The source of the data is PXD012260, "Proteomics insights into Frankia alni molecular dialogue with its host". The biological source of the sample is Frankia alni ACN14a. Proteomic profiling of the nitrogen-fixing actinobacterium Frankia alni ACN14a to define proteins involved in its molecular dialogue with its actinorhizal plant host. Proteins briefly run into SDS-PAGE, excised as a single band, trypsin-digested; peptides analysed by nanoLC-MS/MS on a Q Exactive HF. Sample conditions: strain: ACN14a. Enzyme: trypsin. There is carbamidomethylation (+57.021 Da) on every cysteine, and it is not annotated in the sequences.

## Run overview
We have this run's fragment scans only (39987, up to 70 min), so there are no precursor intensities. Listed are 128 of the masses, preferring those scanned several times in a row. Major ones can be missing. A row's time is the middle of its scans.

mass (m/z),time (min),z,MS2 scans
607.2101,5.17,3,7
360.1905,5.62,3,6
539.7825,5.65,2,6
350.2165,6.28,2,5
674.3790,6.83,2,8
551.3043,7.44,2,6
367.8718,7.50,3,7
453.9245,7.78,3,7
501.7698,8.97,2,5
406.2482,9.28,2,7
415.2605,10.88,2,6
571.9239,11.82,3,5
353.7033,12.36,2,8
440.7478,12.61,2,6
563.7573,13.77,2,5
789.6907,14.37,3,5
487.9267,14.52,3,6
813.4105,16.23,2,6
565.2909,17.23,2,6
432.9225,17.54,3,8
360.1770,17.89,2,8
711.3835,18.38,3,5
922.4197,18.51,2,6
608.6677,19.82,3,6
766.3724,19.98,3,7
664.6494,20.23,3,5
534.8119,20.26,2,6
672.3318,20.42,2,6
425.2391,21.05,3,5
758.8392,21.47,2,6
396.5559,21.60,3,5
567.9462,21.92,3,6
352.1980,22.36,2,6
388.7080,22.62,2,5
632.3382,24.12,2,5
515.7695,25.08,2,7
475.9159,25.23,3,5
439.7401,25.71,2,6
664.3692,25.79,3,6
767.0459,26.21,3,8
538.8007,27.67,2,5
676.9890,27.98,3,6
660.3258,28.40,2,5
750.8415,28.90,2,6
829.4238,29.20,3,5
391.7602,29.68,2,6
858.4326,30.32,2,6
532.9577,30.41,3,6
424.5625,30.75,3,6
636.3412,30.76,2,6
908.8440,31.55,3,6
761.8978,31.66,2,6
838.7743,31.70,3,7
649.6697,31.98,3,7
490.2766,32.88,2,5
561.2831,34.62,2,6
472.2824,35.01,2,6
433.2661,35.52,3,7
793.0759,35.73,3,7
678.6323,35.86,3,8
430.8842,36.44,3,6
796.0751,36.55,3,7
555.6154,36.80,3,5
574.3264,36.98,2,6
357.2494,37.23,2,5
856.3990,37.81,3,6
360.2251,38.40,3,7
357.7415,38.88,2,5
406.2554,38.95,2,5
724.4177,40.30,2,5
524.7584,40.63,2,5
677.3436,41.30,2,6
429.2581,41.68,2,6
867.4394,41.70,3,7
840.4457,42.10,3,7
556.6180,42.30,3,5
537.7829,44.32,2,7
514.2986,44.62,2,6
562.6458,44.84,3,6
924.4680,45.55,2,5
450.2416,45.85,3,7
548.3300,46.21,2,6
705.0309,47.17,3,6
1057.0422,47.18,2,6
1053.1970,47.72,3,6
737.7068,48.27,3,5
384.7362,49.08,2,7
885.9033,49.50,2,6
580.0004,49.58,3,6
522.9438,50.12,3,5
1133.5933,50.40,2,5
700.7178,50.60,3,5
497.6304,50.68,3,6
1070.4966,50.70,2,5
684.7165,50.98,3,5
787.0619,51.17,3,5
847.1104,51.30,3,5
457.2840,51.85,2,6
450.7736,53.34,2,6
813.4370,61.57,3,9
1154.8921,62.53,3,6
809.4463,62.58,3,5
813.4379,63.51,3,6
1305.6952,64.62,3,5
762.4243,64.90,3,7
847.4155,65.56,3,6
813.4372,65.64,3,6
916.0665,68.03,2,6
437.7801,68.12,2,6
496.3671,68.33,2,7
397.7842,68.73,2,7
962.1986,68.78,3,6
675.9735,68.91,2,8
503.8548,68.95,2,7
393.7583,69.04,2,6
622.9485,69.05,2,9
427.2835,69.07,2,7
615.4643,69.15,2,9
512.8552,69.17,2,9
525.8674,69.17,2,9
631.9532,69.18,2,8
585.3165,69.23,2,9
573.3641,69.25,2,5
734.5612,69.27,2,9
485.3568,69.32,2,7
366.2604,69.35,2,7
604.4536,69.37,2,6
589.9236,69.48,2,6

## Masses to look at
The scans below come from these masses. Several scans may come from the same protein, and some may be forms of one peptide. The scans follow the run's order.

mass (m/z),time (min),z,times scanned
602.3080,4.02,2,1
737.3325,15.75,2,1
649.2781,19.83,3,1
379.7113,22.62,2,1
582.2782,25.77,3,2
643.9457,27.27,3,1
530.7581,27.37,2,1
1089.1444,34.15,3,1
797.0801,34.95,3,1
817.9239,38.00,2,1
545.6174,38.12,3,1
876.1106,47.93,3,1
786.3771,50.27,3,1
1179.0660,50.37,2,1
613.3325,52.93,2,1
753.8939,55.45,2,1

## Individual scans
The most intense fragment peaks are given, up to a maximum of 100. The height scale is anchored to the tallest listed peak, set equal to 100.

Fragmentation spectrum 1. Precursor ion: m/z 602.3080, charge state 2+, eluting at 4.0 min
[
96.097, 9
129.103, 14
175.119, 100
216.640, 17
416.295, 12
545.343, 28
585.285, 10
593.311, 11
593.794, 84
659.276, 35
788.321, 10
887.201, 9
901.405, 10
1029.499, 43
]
Fragment annotation: 175.119 [y1+] | 416.295 [y3+] | 545.343 [y4+] | 659.276 [b6+] | 788.321 [b7+] | 901.405 [b8+] | 1029.499 [b9+] | 593.794 [parent-NH3++]
Suggested sequence: RDASNDEIKR (strong, 90%)
Source protein: Chaperone protein DnaJ (dnaJ, Q0RP77)

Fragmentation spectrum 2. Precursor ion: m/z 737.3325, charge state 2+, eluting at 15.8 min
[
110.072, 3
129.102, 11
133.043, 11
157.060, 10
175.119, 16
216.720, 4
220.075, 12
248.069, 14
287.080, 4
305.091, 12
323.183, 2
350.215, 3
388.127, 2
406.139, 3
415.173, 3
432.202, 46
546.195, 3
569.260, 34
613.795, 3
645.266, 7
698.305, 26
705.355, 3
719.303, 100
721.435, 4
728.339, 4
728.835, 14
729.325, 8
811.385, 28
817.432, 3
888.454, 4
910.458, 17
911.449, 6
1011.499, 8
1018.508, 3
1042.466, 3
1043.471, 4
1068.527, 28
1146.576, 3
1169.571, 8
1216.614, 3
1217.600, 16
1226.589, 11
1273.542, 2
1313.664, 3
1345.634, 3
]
Fragment annotation: 175.119 [y1+] | 432.202 [y3+] | 569.260 [y4+] | 698.305 [y5+] | 811.385 [y6+] | 910.458 [y7+] | 1011.499 [y8+] | 1068.527 [y9+] | 1169.571 [y10+] | 1226.589 [y11+] | 613.795 [y11++] | 248.069 [b2+] | 305.091 [b3+] | 406.139 [b4+] | 1042.466 [b10+] | 415.173 [y3-NH3+] | 287.080 [b3-H2O+] | 388.127 [b4-H2O+] | 546.195 [b6-H2O+] | 645.266 [b7-H2O+] | 133.043 [a1+] | 220.075 [a2+] | 110.072 [immonium H] | 1043.471 [b10+ isotope]
Suggested sequence: CSGTGTVIEHPCR (very strong, 99%)
Source protein: Chaperone protein DnaJ (dnaJ, Q0RP77)

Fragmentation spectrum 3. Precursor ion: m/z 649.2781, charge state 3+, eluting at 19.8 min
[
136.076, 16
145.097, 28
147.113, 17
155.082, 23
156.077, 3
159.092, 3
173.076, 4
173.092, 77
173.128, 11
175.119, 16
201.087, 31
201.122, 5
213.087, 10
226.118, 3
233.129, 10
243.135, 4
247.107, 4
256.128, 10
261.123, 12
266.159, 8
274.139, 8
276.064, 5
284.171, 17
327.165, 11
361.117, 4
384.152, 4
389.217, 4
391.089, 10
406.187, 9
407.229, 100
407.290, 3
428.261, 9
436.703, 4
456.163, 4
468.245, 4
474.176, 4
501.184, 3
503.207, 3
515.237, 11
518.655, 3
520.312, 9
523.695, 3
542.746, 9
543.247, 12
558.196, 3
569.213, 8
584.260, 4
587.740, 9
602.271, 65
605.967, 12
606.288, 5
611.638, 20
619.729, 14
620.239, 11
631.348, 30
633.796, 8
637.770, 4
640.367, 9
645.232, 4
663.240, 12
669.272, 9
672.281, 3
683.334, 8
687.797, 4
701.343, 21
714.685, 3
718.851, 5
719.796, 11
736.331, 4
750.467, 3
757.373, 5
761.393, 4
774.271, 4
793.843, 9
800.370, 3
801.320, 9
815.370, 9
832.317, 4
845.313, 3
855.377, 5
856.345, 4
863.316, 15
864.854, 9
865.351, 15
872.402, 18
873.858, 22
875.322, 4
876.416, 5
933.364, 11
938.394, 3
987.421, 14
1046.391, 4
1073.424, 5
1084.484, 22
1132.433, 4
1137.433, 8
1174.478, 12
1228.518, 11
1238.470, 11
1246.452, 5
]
Fragment annotation: 175.119 [y1+] | 406.187 [y3+] | 543.247 [y4+] | 672.281 [y5+] | 832.317 [y6+] | 933.364 [y7+] | 1137.433 [y9+] | 569.213 [y9++] | 1238.470 [y10+] | 619.729 [y10++] | 669.272 [y11++] | 719.796 [y12++] | 801.320 [y13++] | 173.092 [b2+] | 274.139 [b3+] | 1073.424 [y9-CH4SO+] | 1174.478 [y10-CH4SO+] | 587.740 [y10-CH4SO++] | 687.797 [y12-CH4SO++] | 155.082 [b2-H2O+] | 256.128 [b3-H2O+] | 327.165 [b4-H2O+] | 145.097 [a2+] | 136.076 [immonium Y]
Suggested sequence: TATAYTVTGM(+15.99)TCEHCAR (very strong, 99%)
Source protein: Regulator (FRAAL0988, Q0RS12)

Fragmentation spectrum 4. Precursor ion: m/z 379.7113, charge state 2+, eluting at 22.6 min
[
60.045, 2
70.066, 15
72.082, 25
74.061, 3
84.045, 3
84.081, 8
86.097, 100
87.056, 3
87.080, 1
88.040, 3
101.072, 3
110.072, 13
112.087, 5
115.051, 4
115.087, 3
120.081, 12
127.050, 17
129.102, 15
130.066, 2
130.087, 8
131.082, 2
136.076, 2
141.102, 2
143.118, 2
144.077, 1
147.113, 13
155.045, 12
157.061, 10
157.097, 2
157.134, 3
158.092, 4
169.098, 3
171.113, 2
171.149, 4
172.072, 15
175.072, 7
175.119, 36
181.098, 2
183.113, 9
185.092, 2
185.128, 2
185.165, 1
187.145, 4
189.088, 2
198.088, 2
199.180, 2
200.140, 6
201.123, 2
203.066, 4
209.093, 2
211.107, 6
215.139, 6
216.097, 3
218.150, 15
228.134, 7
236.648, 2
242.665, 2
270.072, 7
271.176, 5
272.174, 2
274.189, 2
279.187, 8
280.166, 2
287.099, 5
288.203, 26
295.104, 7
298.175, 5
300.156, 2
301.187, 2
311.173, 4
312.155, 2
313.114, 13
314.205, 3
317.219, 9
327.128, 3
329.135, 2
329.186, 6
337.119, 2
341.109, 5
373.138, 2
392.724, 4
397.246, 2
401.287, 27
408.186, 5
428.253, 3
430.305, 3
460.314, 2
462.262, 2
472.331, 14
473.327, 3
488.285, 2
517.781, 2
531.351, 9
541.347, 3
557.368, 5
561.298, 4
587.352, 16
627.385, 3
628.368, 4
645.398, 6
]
Fragment annotation: 175.119 [y1+] | 288.203 [y2+] | 401.287 [y3+] | 587.352 [y5+] | 172.072 [b2+] | 287.099 [b3+] | 158.092 [y1-NH3+] | 271.176 [y2-NH3+] | 155.045 [b2-NH3+] | 270.072 [b3-NH3+] | 341.109 [b4-NH3+] | 144.077 [a2+] | 300.156 [internal DAL] | 86.097 [immonium L/I] | 87.056 [immonium N] | 88.040 [immonium D] | 112.087 [immonium R-NH3]
Suggested sequence: GNDALLR (very strong, 99%)
Source protein: Chaperone protein DnaJ (dnaJ, Q0RP77)
Probably co-isolated: LNTLVAK (2+, m/z 379.74): 147.113 [y1+] | 218.150 [y2+] | 228.134 [b2+] | 317.219 [y3+] | 430.305 [y4+] | 531.351 [y5+] | 645.398 [y6+]

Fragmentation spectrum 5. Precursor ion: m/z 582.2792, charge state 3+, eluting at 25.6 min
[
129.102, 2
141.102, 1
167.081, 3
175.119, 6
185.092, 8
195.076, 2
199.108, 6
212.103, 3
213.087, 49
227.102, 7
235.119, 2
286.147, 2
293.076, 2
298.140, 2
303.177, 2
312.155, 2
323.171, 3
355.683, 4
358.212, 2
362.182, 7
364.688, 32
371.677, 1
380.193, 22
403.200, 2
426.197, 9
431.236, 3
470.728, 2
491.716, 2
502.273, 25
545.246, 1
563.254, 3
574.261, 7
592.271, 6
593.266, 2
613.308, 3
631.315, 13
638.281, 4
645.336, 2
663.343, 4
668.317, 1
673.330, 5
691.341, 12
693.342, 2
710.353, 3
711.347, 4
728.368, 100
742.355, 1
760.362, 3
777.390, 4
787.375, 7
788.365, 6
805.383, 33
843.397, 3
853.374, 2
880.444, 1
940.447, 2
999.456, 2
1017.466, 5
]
Fragment annotation: 175.119 [y1+] | 303.177 [y2+] | 431.236 [y3+] | 502.273 [y4+] | 631.315 [y5+] | 728.368 [y6+] | 364.688 [y6++] | 843.397 [y7+] | 940.447 [y8+] | 470.728 [y8++] | 380.193 [b3+] | 592.271 [b5+] | 691.341 [b6+] | 805.383 [b7+] | 403.200 [b7++] | 1017.466 [b9+] | 286.147 [y2-NH3+] | 613.308 [y5-H2O+] | 710.353 [y6-H2O+] | 711.347 [y6-NH3+] | 355.683 [y6-H2O++] | 362.182 [b3-H2O+] | 574.261 [b5-H2O+] | 673.330 [b6-H2O+] | 787.375 [b7-H2O+] | 788.365 [b7-NH3+] | 999.456 [b9-H2O+] | 663.343 [a6+] | 777.390 [a7+] | 185.092 [internal PD-CO] | 199.108 [internal PE-CO] | 212.103 [internal NP] | 213.087 [internal PD] | 227.102 [internal PE] | 235.119 [internal HP] | 298.140 [internal PEA] | 312.155 [internal PDV] | 426.197 [internal PDVN] | 638.281 [internal PDVNPD]
Suggested sequence: ELHPDVNPDPEAQQR (very strong, 99%)
Source protein: Chaperone protein DnaJ (dnaJ, Q0RP77)

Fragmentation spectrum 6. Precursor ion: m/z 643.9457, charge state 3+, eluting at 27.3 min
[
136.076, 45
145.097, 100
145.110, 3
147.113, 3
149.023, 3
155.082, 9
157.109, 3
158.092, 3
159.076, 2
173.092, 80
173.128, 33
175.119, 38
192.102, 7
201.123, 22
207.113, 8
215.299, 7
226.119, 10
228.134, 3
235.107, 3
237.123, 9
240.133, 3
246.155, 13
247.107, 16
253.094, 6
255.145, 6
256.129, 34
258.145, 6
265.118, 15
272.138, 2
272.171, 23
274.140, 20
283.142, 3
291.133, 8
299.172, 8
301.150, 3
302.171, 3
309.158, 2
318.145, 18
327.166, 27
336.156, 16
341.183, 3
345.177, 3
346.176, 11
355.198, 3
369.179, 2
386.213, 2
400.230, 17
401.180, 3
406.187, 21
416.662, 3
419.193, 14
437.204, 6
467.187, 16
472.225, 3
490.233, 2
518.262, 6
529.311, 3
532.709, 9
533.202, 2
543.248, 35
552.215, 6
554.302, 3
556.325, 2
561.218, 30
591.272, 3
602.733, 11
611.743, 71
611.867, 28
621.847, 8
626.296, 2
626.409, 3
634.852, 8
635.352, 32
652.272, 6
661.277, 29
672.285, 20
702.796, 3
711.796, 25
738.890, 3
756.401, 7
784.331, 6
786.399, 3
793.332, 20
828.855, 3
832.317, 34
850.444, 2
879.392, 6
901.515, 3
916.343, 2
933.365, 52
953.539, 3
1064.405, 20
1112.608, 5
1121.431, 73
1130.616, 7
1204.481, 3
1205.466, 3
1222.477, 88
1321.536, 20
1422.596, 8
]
Against scan 3, this peptide measures about 16.00 Da lighter. Shared peaks include scan 3's b2+, b3+, y1+, y3+, y4+, y5+, y6+ and y7+. Shifted by that mass, divided by the ion's charge: scan 3's y9+ to 1121.431, y9++ to 561.218, y10+ to 1222.477, y10++ to 611.743, y11++ to 661.277.
Fragment annotation: 175.119 [y1+] | 246.155 [y2+] | 406.187 [y3+] | 543.248 [y4+] | 672.285 [y5+] | 832.317 [y6+] | 416.662 [y6++] | 933.365 [y7+] | 467.187 [y7++] | 1064.405 [y8+] | 532.709 [y8++] | 1121.431 [y9+] | 561.218 [y9++] | 1222.477 [y10+] | 611.743 [y10++] | 1321.536 [y11+] | 661.277 [y11++] | 1422.596 [y12+] | 711.796 [y12++] | 793.332 [y13++] | 828.855 [y14++] | 173.092 [b2+] | 274.140 [b3+] | 345.177 [b4+] | 157.109 [y1-H2O+] | 158.092 [y1-NH3+] | 916.343 [y7-NH3+] | 552.215 [y9-H2O++] | 602.733 [y10-H2O++] | 652.272 [y11-H2O++] | 702.796 [y12-H2O++] | 784.331 [y13-H2O++] | 155.082 [b2-H2O+] | 256.129 [b3-H2O+] | 327.166 [b4-H2O+] | 490.233 [b5-H2O+] | 591.272 [b6-H2O+] | 145.097 [a2+] | 159.076 [internal TG] | 173.128 [internal TV-CO] | 201.123 [internal TV] | 207.113 [internal AY-CO] | 235.107 [internal AY] | 237.123 [internal YT-CO] | 240.133 [internal VTG-H2O] | 247.107 [internal YT-H2O] | 258.145 [internal VTG] | 265.118 [internal YT] | 302.171 [internal TVT] | 318.145 [internal TAY-H2O] | 336.156 [internal TAY] | 437.204 [internal TAYT] | 136.076 [immonium Y]
Suggested sequence: TATAYTVTGMTCEHCAR (very strong, 99%)
Source protein: Regulator (FRAAL0988, Q0RS12)

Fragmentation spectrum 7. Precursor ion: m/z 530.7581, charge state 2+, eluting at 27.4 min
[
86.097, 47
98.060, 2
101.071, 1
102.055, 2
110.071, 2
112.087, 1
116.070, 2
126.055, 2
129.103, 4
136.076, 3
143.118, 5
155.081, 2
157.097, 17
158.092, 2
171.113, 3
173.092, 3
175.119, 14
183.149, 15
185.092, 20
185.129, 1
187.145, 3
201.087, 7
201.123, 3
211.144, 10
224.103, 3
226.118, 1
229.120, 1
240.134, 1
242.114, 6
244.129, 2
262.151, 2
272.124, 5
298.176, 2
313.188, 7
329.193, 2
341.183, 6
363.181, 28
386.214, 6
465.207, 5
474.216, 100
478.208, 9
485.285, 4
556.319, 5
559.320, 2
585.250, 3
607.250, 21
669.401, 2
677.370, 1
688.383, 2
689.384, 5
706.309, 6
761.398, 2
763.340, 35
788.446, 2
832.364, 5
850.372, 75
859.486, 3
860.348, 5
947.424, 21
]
Fragment annotation: 175.119 [y1+] | 363.181 [y3+] | 478.208 [y4+] | 607.250 [y5+] | 763.340 [y7+] | 850.372 [y8+] | 947.424 [y9+] | 474.216 [y9++] | 211.144 [b2+] | 298.176 [b3+] | 158.092 [y1-NH3+] | 832.364 [y8-H2O+] | 465.207 [y9-H2O++] | 183.149 [a2+] | 129.103 [internal GV-CO] | 157.097 [internal GV] | 185.092 [internal PS] | 201.123 [internal VE-CO] | 224.103 [internal PSG-H2O] | 226.118 [internal SGV-H2O] | 229.120 [internal VE] | 242.114 [internal PSG] | 244.129 [internal SGV] | 341.183 [internal PSGV] | 585.250 [internal PSGVED] | 86.097 [immonium L/I] | 102.055 [immonium E] | 112.087 [immonium R-NH3]
Suggested sequence: IPSGVEDGMR (very strong, 99%)
Source protein: Chaperone protein DnaJ (dnaJ, Q0RP77)

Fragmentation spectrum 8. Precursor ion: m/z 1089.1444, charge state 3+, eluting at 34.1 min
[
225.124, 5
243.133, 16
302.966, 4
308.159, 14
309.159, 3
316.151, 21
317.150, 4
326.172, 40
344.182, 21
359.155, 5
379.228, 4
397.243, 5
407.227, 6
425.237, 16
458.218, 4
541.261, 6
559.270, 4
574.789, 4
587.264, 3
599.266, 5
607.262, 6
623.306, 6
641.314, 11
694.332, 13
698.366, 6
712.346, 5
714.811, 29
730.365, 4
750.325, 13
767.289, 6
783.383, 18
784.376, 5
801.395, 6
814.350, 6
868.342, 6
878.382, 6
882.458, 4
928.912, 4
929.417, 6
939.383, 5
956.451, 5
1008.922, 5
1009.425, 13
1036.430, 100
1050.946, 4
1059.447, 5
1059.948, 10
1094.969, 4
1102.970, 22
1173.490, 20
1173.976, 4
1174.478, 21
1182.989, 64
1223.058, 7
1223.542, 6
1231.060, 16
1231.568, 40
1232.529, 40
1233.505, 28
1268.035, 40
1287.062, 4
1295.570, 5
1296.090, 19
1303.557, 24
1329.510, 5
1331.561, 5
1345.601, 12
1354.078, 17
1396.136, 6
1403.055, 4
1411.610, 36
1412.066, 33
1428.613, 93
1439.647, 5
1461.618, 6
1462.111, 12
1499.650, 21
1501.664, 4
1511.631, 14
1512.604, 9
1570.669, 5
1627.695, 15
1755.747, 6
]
Fragment annotation: 607.262 [y6+] | 767.289 [y7+] | 868.342 [y8+] | 939.383 [y9+] | 1036.430 [y10+] | 1173.490 [y11+] | 1331.561 [y13+] | 1428.613 [y14+] | 714.811 [y14++] | 1499.650 [y15+] | 750.325 [y15++] | 1570.669 [y16+] | 1627.695 [y17+] | 814.350 [y17++] | 1755.747 [y19+] | 878.382 [y19++] | 928.912 [y20++] | 1008.922 [y21++] | 1059.447 [y22++] | 1102.970 [y23++] | 1182.989 [y24++] | 1232.529 [y25++] | 1268.035 [y26++] | 1303.557 [y27++] | 1354.078 [y28++] | 1411.610 [y29++] | 1511.631 [y31++] | 243.133 [b2+] | 344.182 [b3+] | 730.365 [b7+] | 801.395 [b8+] | 1050.946 [y22-NH3++] | 1173.976 [y24-H2O++] | 1174.478 [y24-NH3++] | 1403.055 [y29-NH3++] | 225.124 [b2-H2O+] | 326.172 [b3-H2O+] | 425.237 [b4-H2O+] | 641.314 [b6-H2O+] | 712.346 [b7-H2O+] | 783.383 [b8-H2O+] | 882.458 [b9-H2O+] | 316.151 [internal TVD] | 359.155 [internal DTAA] | 929.417 [y20++ isotope] | 1009.425 [y21++ isotope] | 1059.948 [y22++ isotope]
Suggested sequence: EITVDTAAVCSTCTGAGAAPGTHPATCGTCGGR with an M+1 precursor (very strong, 99%)
Source protein: Chaperone protein DnaJ (dnaJ, Q0RP77)

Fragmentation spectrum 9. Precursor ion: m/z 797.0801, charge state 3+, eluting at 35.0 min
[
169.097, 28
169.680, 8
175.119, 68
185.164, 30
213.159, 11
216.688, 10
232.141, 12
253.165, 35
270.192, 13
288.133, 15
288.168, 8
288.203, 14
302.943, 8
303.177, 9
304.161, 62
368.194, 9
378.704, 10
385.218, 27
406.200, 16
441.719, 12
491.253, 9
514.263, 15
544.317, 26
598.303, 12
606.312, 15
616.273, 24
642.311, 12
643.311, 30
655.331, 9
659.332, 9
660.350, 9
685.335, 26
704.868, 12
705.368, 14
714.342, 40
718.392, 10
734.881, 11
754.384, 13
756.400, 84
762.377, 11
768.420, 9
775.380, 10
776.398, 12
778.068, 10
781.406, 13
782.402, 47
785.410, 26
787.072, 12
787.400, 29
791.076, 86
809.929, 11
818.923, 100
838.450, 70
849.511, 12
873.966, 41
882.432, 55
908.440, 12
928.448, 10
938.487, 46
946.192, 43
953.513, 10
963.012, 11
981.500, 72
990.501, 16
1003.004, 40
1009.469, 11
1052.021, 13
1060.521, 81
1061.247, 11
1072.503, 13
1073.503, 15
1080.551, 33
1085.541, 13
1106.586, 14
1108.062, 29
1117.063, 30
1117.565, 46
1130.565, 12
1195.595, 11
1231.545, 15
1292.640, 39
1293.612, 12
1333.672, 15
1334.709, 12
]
Fragment annotation: 175.119 [y1+] | 655.331 [y14++] | 704.868 [y15++] | 838.450 [y18++] | 873.966 [y19++] | 938.487 [y20++] | 1003.004 [y21++] | 1060.521 [y22++] | 270.192 [b2+] | 385.218 [b3+] | 514.263 [b4+] | 643.311 [b5+] | 714.342 [b6+] | 406.200 [b7++] | 882.432 [b8+] | 441.719 [b8++] | 981.500 [b9+] | 491.253 [b9++] | 1108.062 [b23++] | 718.392 [y6-NH3+] | 990.501 [y10-NH3+] | 1292.640 [y14-NH3+] | 781.406 [y17-NH3++] | 1052.021 [y22-NH3++] | 253.165 [b2-NH3+] | 368.194 [b3-NH3+] | 791.076 [parent-H2O+++] | 169.097 [internal AP] | 705.368 [y15++ isotope]
Suggested sequence: IRDEEAPAVVGGSTGGSASGLFRR (strong, 90%)
Source protein: Chaperone protein DnaJ (dnaJ, Q0RP77)

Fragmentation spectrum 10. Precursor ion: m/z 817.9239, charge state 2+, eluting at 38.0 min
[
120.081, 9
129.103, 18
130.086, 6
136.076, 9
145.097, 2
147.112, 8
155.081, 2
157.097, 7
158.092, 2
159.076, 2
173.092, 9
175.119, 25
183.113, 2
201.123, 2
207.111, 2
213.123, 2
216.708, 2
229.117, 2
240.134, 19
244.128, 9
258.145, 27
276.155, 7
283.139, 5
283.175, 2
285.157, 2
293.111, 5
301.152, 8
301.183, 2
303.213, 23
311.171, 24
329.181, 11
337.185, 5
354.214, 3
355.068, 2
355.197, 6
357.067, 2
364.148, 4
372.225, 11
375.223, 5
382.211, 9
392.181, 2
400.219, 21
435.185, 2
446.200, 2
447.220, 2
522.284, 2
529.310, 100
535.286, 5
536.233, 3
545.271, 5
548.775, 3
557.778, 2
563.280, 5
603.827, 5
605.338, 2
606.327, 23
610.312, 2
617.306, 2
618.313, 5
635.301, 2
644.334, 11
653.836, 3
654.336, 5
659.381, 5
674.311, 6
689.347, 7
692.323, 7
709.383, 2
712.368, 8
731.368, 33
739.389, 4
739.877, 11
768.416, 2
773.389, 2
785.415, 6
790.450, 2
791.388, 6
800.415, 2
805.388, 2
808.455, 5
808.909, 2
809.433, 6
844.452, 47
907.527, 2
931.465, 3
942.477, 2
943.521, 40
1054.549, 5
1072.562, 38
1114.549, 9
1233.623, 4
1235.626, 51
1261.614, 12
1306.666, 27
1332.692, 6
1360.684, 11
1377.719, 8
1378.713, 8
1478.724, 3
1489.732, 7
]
Fragment annotation: 175.119 [y1+] | 303.213 [y2+] | 529.310 [y4+] | 644.334 [y5+] | 731.368 [y6+] | 844.452 [y7+] | 943.521 [y8+] | 1072.562 [y9+] | 1235.626 [y10+] | 618.313 [y10++] | 1306.666 [y11+] | 653.836 [y11++] | 689.347 [y12++] | 739.877 [y13++] | 157.097 [b2+] | 258.145 [b3+] | 329.181 [b4+] | 400.219 [b5+] | 563.280 [b6+] | 692.323 [b7+] | 791.388 [b8+] | 158.092 [y1-NH3+] | 1054.549 [y9-H2O+] | 1360.684 [y12-NH3+] | 240.134 [b3-H2O+] | 311.171 [b4-H2O+] | 382.211 [b5-H2O+] | 545.271 [b6-H2O+] | 674.311 [b7-H2O+] | 773.389 [b8-H2O+] | 129.103 [a2+] | 372.225 [a5+] | 535.286 [a6+] | 808.909 [parent-H2O++] | 145.097 [internal TA-CO] | 155.081 [internal TA-H2O] | 173.092 [internal TA] | 183.113 [internal VT-H2O] | 201.123 [internal VT] | 229.117 [internal EV] | 244.128 [internal TAA] | 293.111 [internal YE] | 337.185 [internal PEK-H2O] | 355.197 [internal PEK] | 364.148 [internal AYE] | 392.181 [internal YEV] | 435.185 [internal AAYE] | 136.076 [immonium Y]
Suggested sequence: GVTAAYEVLSDPEKR (very strong, 99%)
Source protein: Chaperone protein DnaJ (dnaJ, Q0RP77)
Probably co-isolated: SAVGDGREGITAFVEK (2+, m/z 818.42): 147.112 [y1+] | 159.076 [b2+] | 276.155 [y2+] | 375.223 [y3+] | 1114.549 [b12+] | 1261.614 [b13+] | 1489.732 [b15+]

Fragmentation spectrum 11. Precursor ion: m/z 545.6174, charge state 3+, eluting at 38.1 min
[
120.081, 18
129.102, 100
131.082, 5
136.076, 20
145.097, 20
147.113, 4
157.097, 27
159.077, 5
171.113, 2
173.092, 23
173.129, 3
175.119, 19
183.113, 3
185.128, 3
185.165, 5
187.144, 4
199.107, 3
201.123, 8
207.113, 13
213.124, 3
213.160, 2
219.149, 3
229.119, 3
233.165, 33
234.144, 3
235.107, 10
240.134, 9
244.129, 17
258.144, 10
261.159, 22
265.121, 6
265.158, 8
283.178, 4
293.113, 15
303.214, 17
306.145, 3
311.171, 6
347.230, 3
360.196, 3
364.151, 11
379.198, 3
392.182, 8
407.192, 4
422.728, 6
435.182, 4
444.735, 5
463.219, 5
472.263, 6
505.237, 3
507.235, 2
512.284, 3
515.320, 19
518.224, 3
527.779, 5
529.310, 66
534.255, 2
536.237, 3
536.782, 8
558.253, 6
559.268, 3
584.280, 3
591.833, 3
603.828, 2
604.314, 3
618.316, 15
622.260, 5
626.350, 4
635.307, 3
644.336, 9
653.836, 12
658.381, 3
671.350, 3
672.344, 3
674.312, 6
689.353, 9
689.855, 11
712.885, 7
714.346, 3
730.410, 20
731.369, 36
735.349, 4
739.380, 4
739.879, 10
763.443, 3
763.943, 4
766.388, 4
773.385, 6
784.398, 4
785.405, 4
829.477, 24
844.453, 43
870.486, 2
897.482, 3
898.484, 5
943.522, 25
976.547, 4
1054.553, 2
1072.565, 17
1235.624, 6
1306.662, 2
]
Same neutral mass as scan 10, at another charge and at about the same time. Recurring here: that scan's y8+, y9+, y10+, y10++, y11+, y11++, y12++ and y13++.
Fragment annotation: 175.119 [y1+] | 303.214 [y2+] | 529.310 [y4+] | 265.158 [y4++] | 644.336 [y5+] | 731.369 [y6+] | 844.453 [y7+] | 422.728 [y7++] | 943.522 [y8+] | 472.263 [y8++] | 1072.565 [y9+] | 536.782 [y9++] | 1235.624 [y10+] | 618.316 [y10++] | 1306.662 [y11+] | 653.836 [y11++] | 689.353 [y12++] | 739.879 [y13++] | 157.097 [b2+] | 258.144 [b3+] | 512.284 [y4-NH3+] | 714.346 [y6-NH3+] | 1054.553 [y9-H2O+] | 527.779 [y9-H2O++] | 240.134 [b3-H2O+] | 311.171 [b4-H2O+] | 674.312 [b7-H2O+] | 773.385 [b8-H2O+] | 129.102 [a2+] | 145.097 [internal TA-CO] | 173.092 [internal TA] | 173.129 [internal VT-CO] | 183.113 [internal VT-H2O] | 185.165 [internal VL-CO] | 201.123 [internal VT] | 207.113 [internal AY-CO] | 213.160 [internal VL] | 229.119 [internal EV] | 235.107 [internal AY] | 244.129 [internal TAA] | 293.113 [internal YE] | 306.145 [internal AAY] | 364.151 [internal AYE] | 392.182 [internal YEV] | 407.192 [internal TAAY] | 463.219 [internal AYEV] | 136.076 [immonium Y] | 689.855 [y12++ isotope]
Suggested sequence: GVTAAYEVLSDPEKR (very strong, 99%)
Source protein: Chaperone protein DnaJ (dnaJ, Q0RP77)

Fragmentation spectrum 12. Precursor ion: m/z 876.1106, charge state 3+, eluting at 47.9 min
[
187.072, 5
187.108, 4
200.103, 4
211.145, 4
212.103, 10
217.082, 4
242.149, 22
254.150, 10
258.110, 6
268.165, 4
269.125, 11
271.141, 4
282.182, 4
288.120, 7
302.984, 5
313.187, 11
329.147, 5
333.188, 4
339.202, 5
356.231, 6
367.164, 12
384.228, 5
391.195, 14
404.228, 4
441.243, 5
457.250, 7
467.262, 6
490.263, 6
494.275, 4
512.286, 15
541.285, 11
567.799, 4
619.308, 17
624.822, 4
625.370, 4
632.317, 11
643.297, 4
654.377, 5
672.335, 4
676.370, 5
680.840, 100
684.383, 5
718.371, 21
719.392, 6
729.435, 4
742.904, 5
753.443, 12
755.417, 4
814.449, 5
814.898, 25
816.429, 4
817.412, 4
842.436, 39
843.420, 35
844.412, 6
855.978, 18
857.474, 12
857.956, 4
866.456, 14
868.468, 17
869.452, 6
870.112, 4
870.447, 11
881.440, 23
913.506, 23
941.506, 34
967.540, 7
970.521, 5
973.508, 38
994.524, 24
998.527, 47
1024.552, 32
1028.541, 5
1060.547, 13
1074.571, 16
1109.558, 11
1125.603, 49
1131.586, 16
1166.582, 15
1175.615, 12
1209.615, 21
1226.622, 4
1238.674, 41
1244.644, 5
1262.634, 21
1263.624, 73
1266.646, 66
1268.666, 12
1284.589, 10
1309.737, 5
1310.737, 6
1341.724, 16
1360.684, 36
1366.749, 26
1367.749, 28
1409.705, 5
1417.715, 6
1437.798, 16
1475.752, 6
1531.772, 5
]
Fragment annotation: 391.195 [y3+] | 490.263 [y4+] | 619.308 [y5+] | 718.371 [y6+] | 881.440 [y7+] | 994.524 [y8+] | 1109.558 [y9+] | 1166.582 [y10+] | 1263.624 [y11+] | 632.317 [y11++] | 1360.684 [y12+] | 680.840 [y12++] | 1417.715 [y13+] | 814.898 [y16++] | 843.420 [y17++] | 842.436 [b8+] | 941.506 [b9+] | 998.527 [b10+] | 1209.615 [b13+] | 1266.646 [b14+] | 1226.622 [b25++] | 672.335 [y12-NH3++] | 567.799 [b12-H2O++] | 624.822 [b14-H2O++] | 814.449 [a8+] | 870.112 [parent-H2O+++] | 870.447 [parent-NH3+++] | 187.072 [internal GE] | 187.108 [internal VS] | 212.103 [internal GPG] | 217.082 [internal SE] | 254.150 [internal VGP] | 269.125 [internal GPGG] | 367.164 [internal PPGD]
Suggested sequence: IRLSGEGEVGPGGGPPGDLYVEVSER (very strong, 99%)
Source protein: Chaperone protein DnaJ (dnaJ, Q0RP77)

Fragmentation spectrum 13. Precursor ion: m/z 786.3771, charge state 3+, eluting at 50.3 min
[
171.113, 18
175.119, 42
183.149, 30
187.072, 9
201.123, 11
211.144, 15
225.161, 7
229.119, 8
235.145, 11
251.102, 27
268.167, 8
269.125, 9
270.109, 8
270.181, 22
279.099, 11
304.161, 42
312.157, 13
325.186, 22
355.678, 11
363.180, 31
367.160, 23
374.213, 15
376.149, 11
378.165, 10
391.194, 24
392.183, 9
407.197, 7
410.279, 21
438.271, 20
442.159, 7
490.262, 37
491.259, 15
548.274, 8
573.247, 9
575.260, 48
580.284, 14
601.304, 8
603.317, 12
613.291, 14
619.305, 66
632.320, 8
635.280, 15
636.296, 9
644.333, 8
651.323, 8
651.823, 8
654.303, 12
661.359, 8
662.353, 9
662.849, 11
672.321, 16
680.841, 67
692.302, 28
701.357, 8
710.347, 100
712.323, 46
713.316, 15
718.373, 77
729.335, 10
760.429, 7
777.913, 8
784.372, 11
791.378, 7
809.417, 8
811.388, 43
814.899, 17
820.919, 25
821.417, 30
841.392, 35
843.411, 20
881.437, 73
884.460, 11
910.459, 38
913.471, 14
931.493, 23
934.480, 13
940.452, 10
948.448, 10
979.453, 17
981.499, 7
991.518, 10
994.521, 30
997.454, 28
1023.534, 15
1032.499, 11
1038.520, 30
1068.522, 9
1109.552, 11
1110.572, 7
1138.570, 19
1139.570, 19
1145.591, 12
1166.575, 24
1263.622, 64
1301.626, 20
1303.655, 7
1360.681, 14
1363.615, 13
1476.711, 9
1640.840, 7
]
Compared with scan 12, the neutral mass is about 269.20 Da lighter. Recurring here: scan 12's y9+, y10+, y11+, y11++, y12+, y12++, y16++ and y17++. Moved by the same mass: that scan's b8+ to 573.247 (b6+ here), b9+ to 672.321 (b7+ here), b10+ to 729.335 (b8+ here), b14+ to 997.454 (b12+ here).
Fragment annotation: 175.119 [y1+] | 304.161 [y2+] | 391.194 [y3+] | 490.262 [y4+] | 619.305 [y5+] | 718.373 [y6+] | 881.437 [y7+] | 994.521 [y8+] | 1109.552 [y9+] | 1166.575 [y10+] | 1263.622 [y11+] | 632.320 [y11++] | 1360.681 [y12+] | 680.841 [y12++] | 814.899 [y16++] | 843.411 [y17++] | 201.123 [b2+] | 573.247 [b6+] | 672.321 [b7+] | 729.335 [b8+] | 997.454 [b12+] | 1363.615 [b16+] | 979.453 [b12-H2O+] | 269.125 [internal GPGG] | 270.109 [internal PGD] | 367.160 [internal PPGD] | 392.183 [internal DLY]
Suggested sequence: LSGEGEVGPGGGPPGDLYVEVSER (very strong, 99%)
Source protein: Chaperone protein DnaJ (dnaJ, Q0RP77)

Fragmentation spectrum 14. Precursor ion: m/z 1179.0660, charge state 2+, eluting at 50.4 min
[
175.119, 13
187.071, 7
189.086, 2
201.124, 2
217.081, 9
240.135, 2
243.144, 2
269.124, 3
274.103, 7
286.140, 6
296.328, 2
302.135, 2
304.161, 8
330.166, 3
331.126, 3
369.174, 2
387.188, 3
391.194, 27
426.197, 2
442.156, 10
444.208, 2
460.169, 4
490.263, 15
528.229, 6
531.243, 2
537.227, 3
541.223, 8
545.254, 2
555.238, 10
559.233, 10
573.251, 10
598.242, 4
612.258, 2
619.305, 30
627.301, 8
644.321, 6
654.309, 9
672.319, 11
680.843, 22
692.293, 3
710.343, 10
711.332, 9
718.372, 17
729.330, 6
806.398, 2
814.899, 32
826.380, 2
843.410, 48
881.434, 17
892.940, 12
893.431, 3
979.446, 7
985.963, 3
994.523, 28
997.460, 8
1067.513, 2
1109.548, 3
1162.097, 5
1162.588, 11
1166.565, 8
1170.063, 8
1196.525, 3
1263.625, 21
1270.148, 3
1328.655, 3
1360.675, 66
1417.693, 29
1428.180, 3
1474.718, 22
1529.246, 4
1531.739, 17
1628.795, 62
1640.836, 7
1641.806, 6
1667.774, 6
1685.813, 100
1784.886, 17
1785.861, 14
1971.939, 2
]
The same neutral mass as scan 13, at another charge and at about the same time. Recurring here: scan 13's y8+, y9+, y10+, y11+, y12+, y12++, y16++ and y17++.
Fragment annotation: 175.119 [y1+] | 304.161 [y2+] | 391.194 [y3+] | 490.263 [y4+] | 619.305 [y5+] | 718.372 [y6+] | 881.434 [y7+] | 994.523 [y8+] | 1109.548 [y9+] | 1166.565 [y10+] | 1263.625 [y11+] | 1360.675 [y12+] | 680.843 [y12++] | 1417.693 [y13+] | 1474.718 [y14+] | 1531.739 [y15+] | 1628.795 [y16+] | 814.899 [y16++] | 1685.813 [y17+] | 843.410 [y17++] | 1784.886 [y18+] | 892.940 [y18++] | 201.124 [b2+] | 387.188 [b4+] | 444.208 [b5+] | 573.251 [b6+] | 672.319 [b7+] | 997.460 [b12+] | 240.135 [b3-H2O+] | 369.174 [b4-H2O+] | 426.197 [b5-H2O+] | 555.238 [b6-H2O+] | 654.309 [b7-H2O+] | 711.332 [b8-H2O+] | 979.446 [b12-H2O+] | 545.254 [a6+] | 644.321 [a7+] | 1170.063 [parent-H2O++] | 187.071 [internal GE] | 189.086 [internal SE-CO] | 217.081 [internal SE] | 269.124 [internal GPGG] | 274.103 [internal SGE] | 286.140 [internal GEV] | 331.126 [internal SGEG]
Suggested sequence: LSGEGEVGPGGGPPGDLYVEVSER (very strong, 99%)
Source protein: Chaperone protein DnaJ (dnaJ, Q0RP77)

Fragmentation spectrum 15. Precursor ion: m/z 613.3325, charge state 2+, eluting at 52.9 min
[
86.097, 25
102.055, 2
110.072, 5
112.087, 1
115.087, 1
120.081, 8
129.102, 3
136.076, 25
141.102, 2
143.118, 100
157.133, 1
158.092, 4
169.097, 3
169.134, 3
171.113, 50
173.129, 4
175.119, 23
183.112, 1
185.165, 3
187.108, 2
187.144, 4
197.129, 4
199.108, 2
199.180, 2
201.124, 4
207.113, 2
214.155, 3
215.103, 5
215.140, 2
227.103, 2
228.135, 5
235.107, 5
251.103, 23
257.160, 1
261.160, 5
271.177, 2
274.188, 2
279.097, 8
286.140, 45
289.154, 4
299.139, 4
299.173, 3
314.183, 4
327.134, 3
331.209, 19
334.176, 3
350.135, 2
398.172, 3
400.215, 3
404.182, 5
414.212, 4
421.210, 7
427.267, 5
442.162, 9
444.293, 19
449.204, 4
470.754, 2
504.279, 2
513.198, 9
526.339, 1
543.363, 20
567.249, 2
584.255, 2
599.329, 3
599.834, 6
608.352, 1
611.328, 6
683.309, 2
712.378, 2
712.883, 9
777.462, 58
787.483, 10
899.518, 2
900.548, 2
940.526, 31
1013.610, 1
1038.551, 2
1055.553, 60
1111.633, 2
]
Fragment annotation: 175.119 [y1+] | 274.188 [y2+] | 331.209 [y3+] | 444.293 [y4+] | 543.363 [y5+] | 777.462 [y7+] | 940.526 [y8+] | 1055.553 [y9+] | 171.113 [b2+] | 286.140 [b3+] | 449.204 [b4+] | 683.309 [b6+] | 158.092 [y1-NH3+] | 257.160 [y2-NH3+] | 314.183 [y3-NH3+] | 427.267 [y4-NH3+] | 526.339 [y5-NH3+] | 143.118 [a2+] | 421.210 [a4+] | 187.108 [internal VD-CO] | 207.113 [internal YA-CO] | 215.103 [internal VD] | 235.107 [internal YA] | 251.103 [internal DY-CO] | 279.097 [internal DY] | 299.139 [internal YY-CO] | 327.134 [internal YY] | 334.176 [internal YAV] | 398.172 [internal YYA] | 442.162 [internal DYY] | 513.198 [internal DYYA] | 86.097 [immonium L/I] | 112.087 [immonium R-NH3] | 136.076 [immonium Y]
Suggested sequence: AVDYYAVLGVR (very strong, 99%)
Source protein: Chaperone protein DnaJ (dnaJ, Q0RP77)

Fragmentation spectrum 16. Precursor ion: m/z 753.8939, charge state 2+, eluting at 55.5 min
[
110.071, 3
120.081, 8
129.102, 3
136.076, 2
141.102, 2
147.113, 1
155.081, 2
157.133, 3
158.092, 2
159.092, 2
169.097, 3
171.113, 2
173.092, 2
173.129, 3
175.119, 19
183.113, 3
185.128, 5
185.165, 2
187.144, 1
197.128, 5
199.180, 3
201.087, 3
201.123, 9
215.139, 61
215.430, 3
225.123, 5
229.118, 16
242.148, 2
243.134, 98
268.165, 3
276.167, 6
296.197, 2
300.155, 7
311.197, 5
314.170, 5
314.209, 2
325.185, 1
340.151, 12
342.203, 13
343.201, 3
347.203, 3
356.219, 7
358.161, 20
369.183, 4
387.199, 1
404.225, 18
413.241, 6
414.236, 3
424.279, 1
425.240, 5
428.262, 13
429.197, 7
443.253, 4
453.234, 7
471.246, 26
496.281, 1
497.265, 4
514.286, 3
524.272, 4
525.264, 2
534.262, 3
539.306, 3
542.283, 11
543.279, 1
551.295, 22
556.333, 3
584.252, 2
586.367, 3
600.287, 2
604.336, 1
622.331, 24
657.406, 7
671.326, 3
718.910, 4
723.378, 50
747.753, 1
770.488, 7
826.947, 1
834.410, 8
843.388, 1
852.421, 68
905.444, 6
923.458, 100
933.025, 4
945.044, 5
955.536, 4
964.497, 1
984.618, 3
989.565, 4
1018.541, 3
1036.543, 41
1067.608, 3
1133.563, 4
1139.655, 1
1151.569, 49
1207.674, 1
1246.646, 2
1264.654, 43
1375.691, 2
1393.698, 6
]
Fragment annotation: 175.119 [y1+] | 276.167 [y2+] | 347.203 [y3+] | 404.225 [y4+] | 551.295 [y5+] | 622.331 [y6+] | 723.378 [y7+] | 852.421 [y8+] | 923.458 [y9+] | 1036.543 [y10+] | 1151.569 [y11+] | 1264.654 [y12+] | 1393.698 [y13+] | 243.134 [b2+] | 356.219 [b3+] | 471.246 [b4+] | 158.092 [y1-NH3+] | 387.199 [y4-NH3+] | 534.262 [y5-NH3+] | 834.410 [y8-H2O+] | 905.444 [y9-H2O+] | 1018.541 [y10-H2O+] | 1133.563 [y11-H2O+] | 1246.646 [y12-H2O+] | 1375.691 [y13-H2O+] | 225.123 [b2-H2O+] | 453.234 [b4-H2O+] | 215.139 [a2+] | 443.253 [a4+] | 155.081 [internal TA-H2O] | 157.133 [internal LA-CO] | 173.092 [internal TA] | 185.128 [internal LA] | 201.087 [internal AE] | 201.123 [internal LD-CO] | 229.118 [internal LD] | 300.155 [internal DLA] | 314.170 [internal LAE] | 340.151 [internal ELD-H2O] | 342.203 [internal LDL] | 358.161 [internal ELD] | 413.241 [internal LDLA] | 429.197 [internal DLAE] | 120.081 [immonium F]
Suggested sequence: IELDLAETAFGATR (very strong, 99%)
Source protein: Chaperone protein DnaJ (dnaJ, Q0RP77)

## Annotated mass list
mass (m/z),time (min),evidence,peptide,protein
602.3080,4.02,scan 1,RDASNDEIKR,dnaJ
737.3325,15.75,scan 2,CSGTGTVIEHPCR,dnaJ
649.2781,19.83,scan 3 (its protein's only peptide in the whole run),TATAYTVTGM(+15.99)TCEHCAR,Regulator (Q0RS12) (rests on one peptide)
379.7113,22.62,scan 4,GNDALLR,dnaJ
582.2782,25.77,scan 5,ELHPDVNPDPEAQQR,dnaJ
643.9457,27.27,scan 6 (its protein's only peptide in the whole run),TATAYTVTGMTCEHCAR,Regulator (Q0RS12) (rests on one peptide)
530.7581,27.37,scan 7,IPSGVEDGMR,dnaJ
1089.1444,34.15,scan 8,EITVDTAAVCSTCTGAGAAPGTHPATCGTCGGR with an M+1 precursor,dnaJ
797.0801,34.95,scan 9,IRDEEAPAVVGGSTGGSASGLFRR,dnaJ
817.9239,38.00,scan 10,GVTAAYEVLSDPEKR,dnaJ
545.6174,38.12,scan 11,GVTAAYEVLSDPEKR,dnaJ
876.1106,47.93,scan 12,IRLSGEGEVGPGGGPPGDLYVEVSER,dnaJ
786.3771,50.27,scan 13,LSGEGEVGPGGGPPGDLYVEVSER,dnaJ
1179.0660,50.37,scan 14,LSGEGEVGPGGGPPGDLYVEVSER,dnaJ
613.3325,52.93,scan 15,AVDYYAVLGVR,dnaJ
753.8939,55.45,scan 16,IELDLAETAFGATR,dnaJ

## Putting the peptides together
- Scans 1, 2, 4, 5, 7, 8, 9, 10, 11, 12, 13, 14, 15 and 16: 12 peptides of Chaperone protein DnaJ (dnaJ, Q0RP77). These scans cover residues 2-22, 30-44, 47-61, 114-167, 190-202, 220-255 and 351-374 of its 381 residues.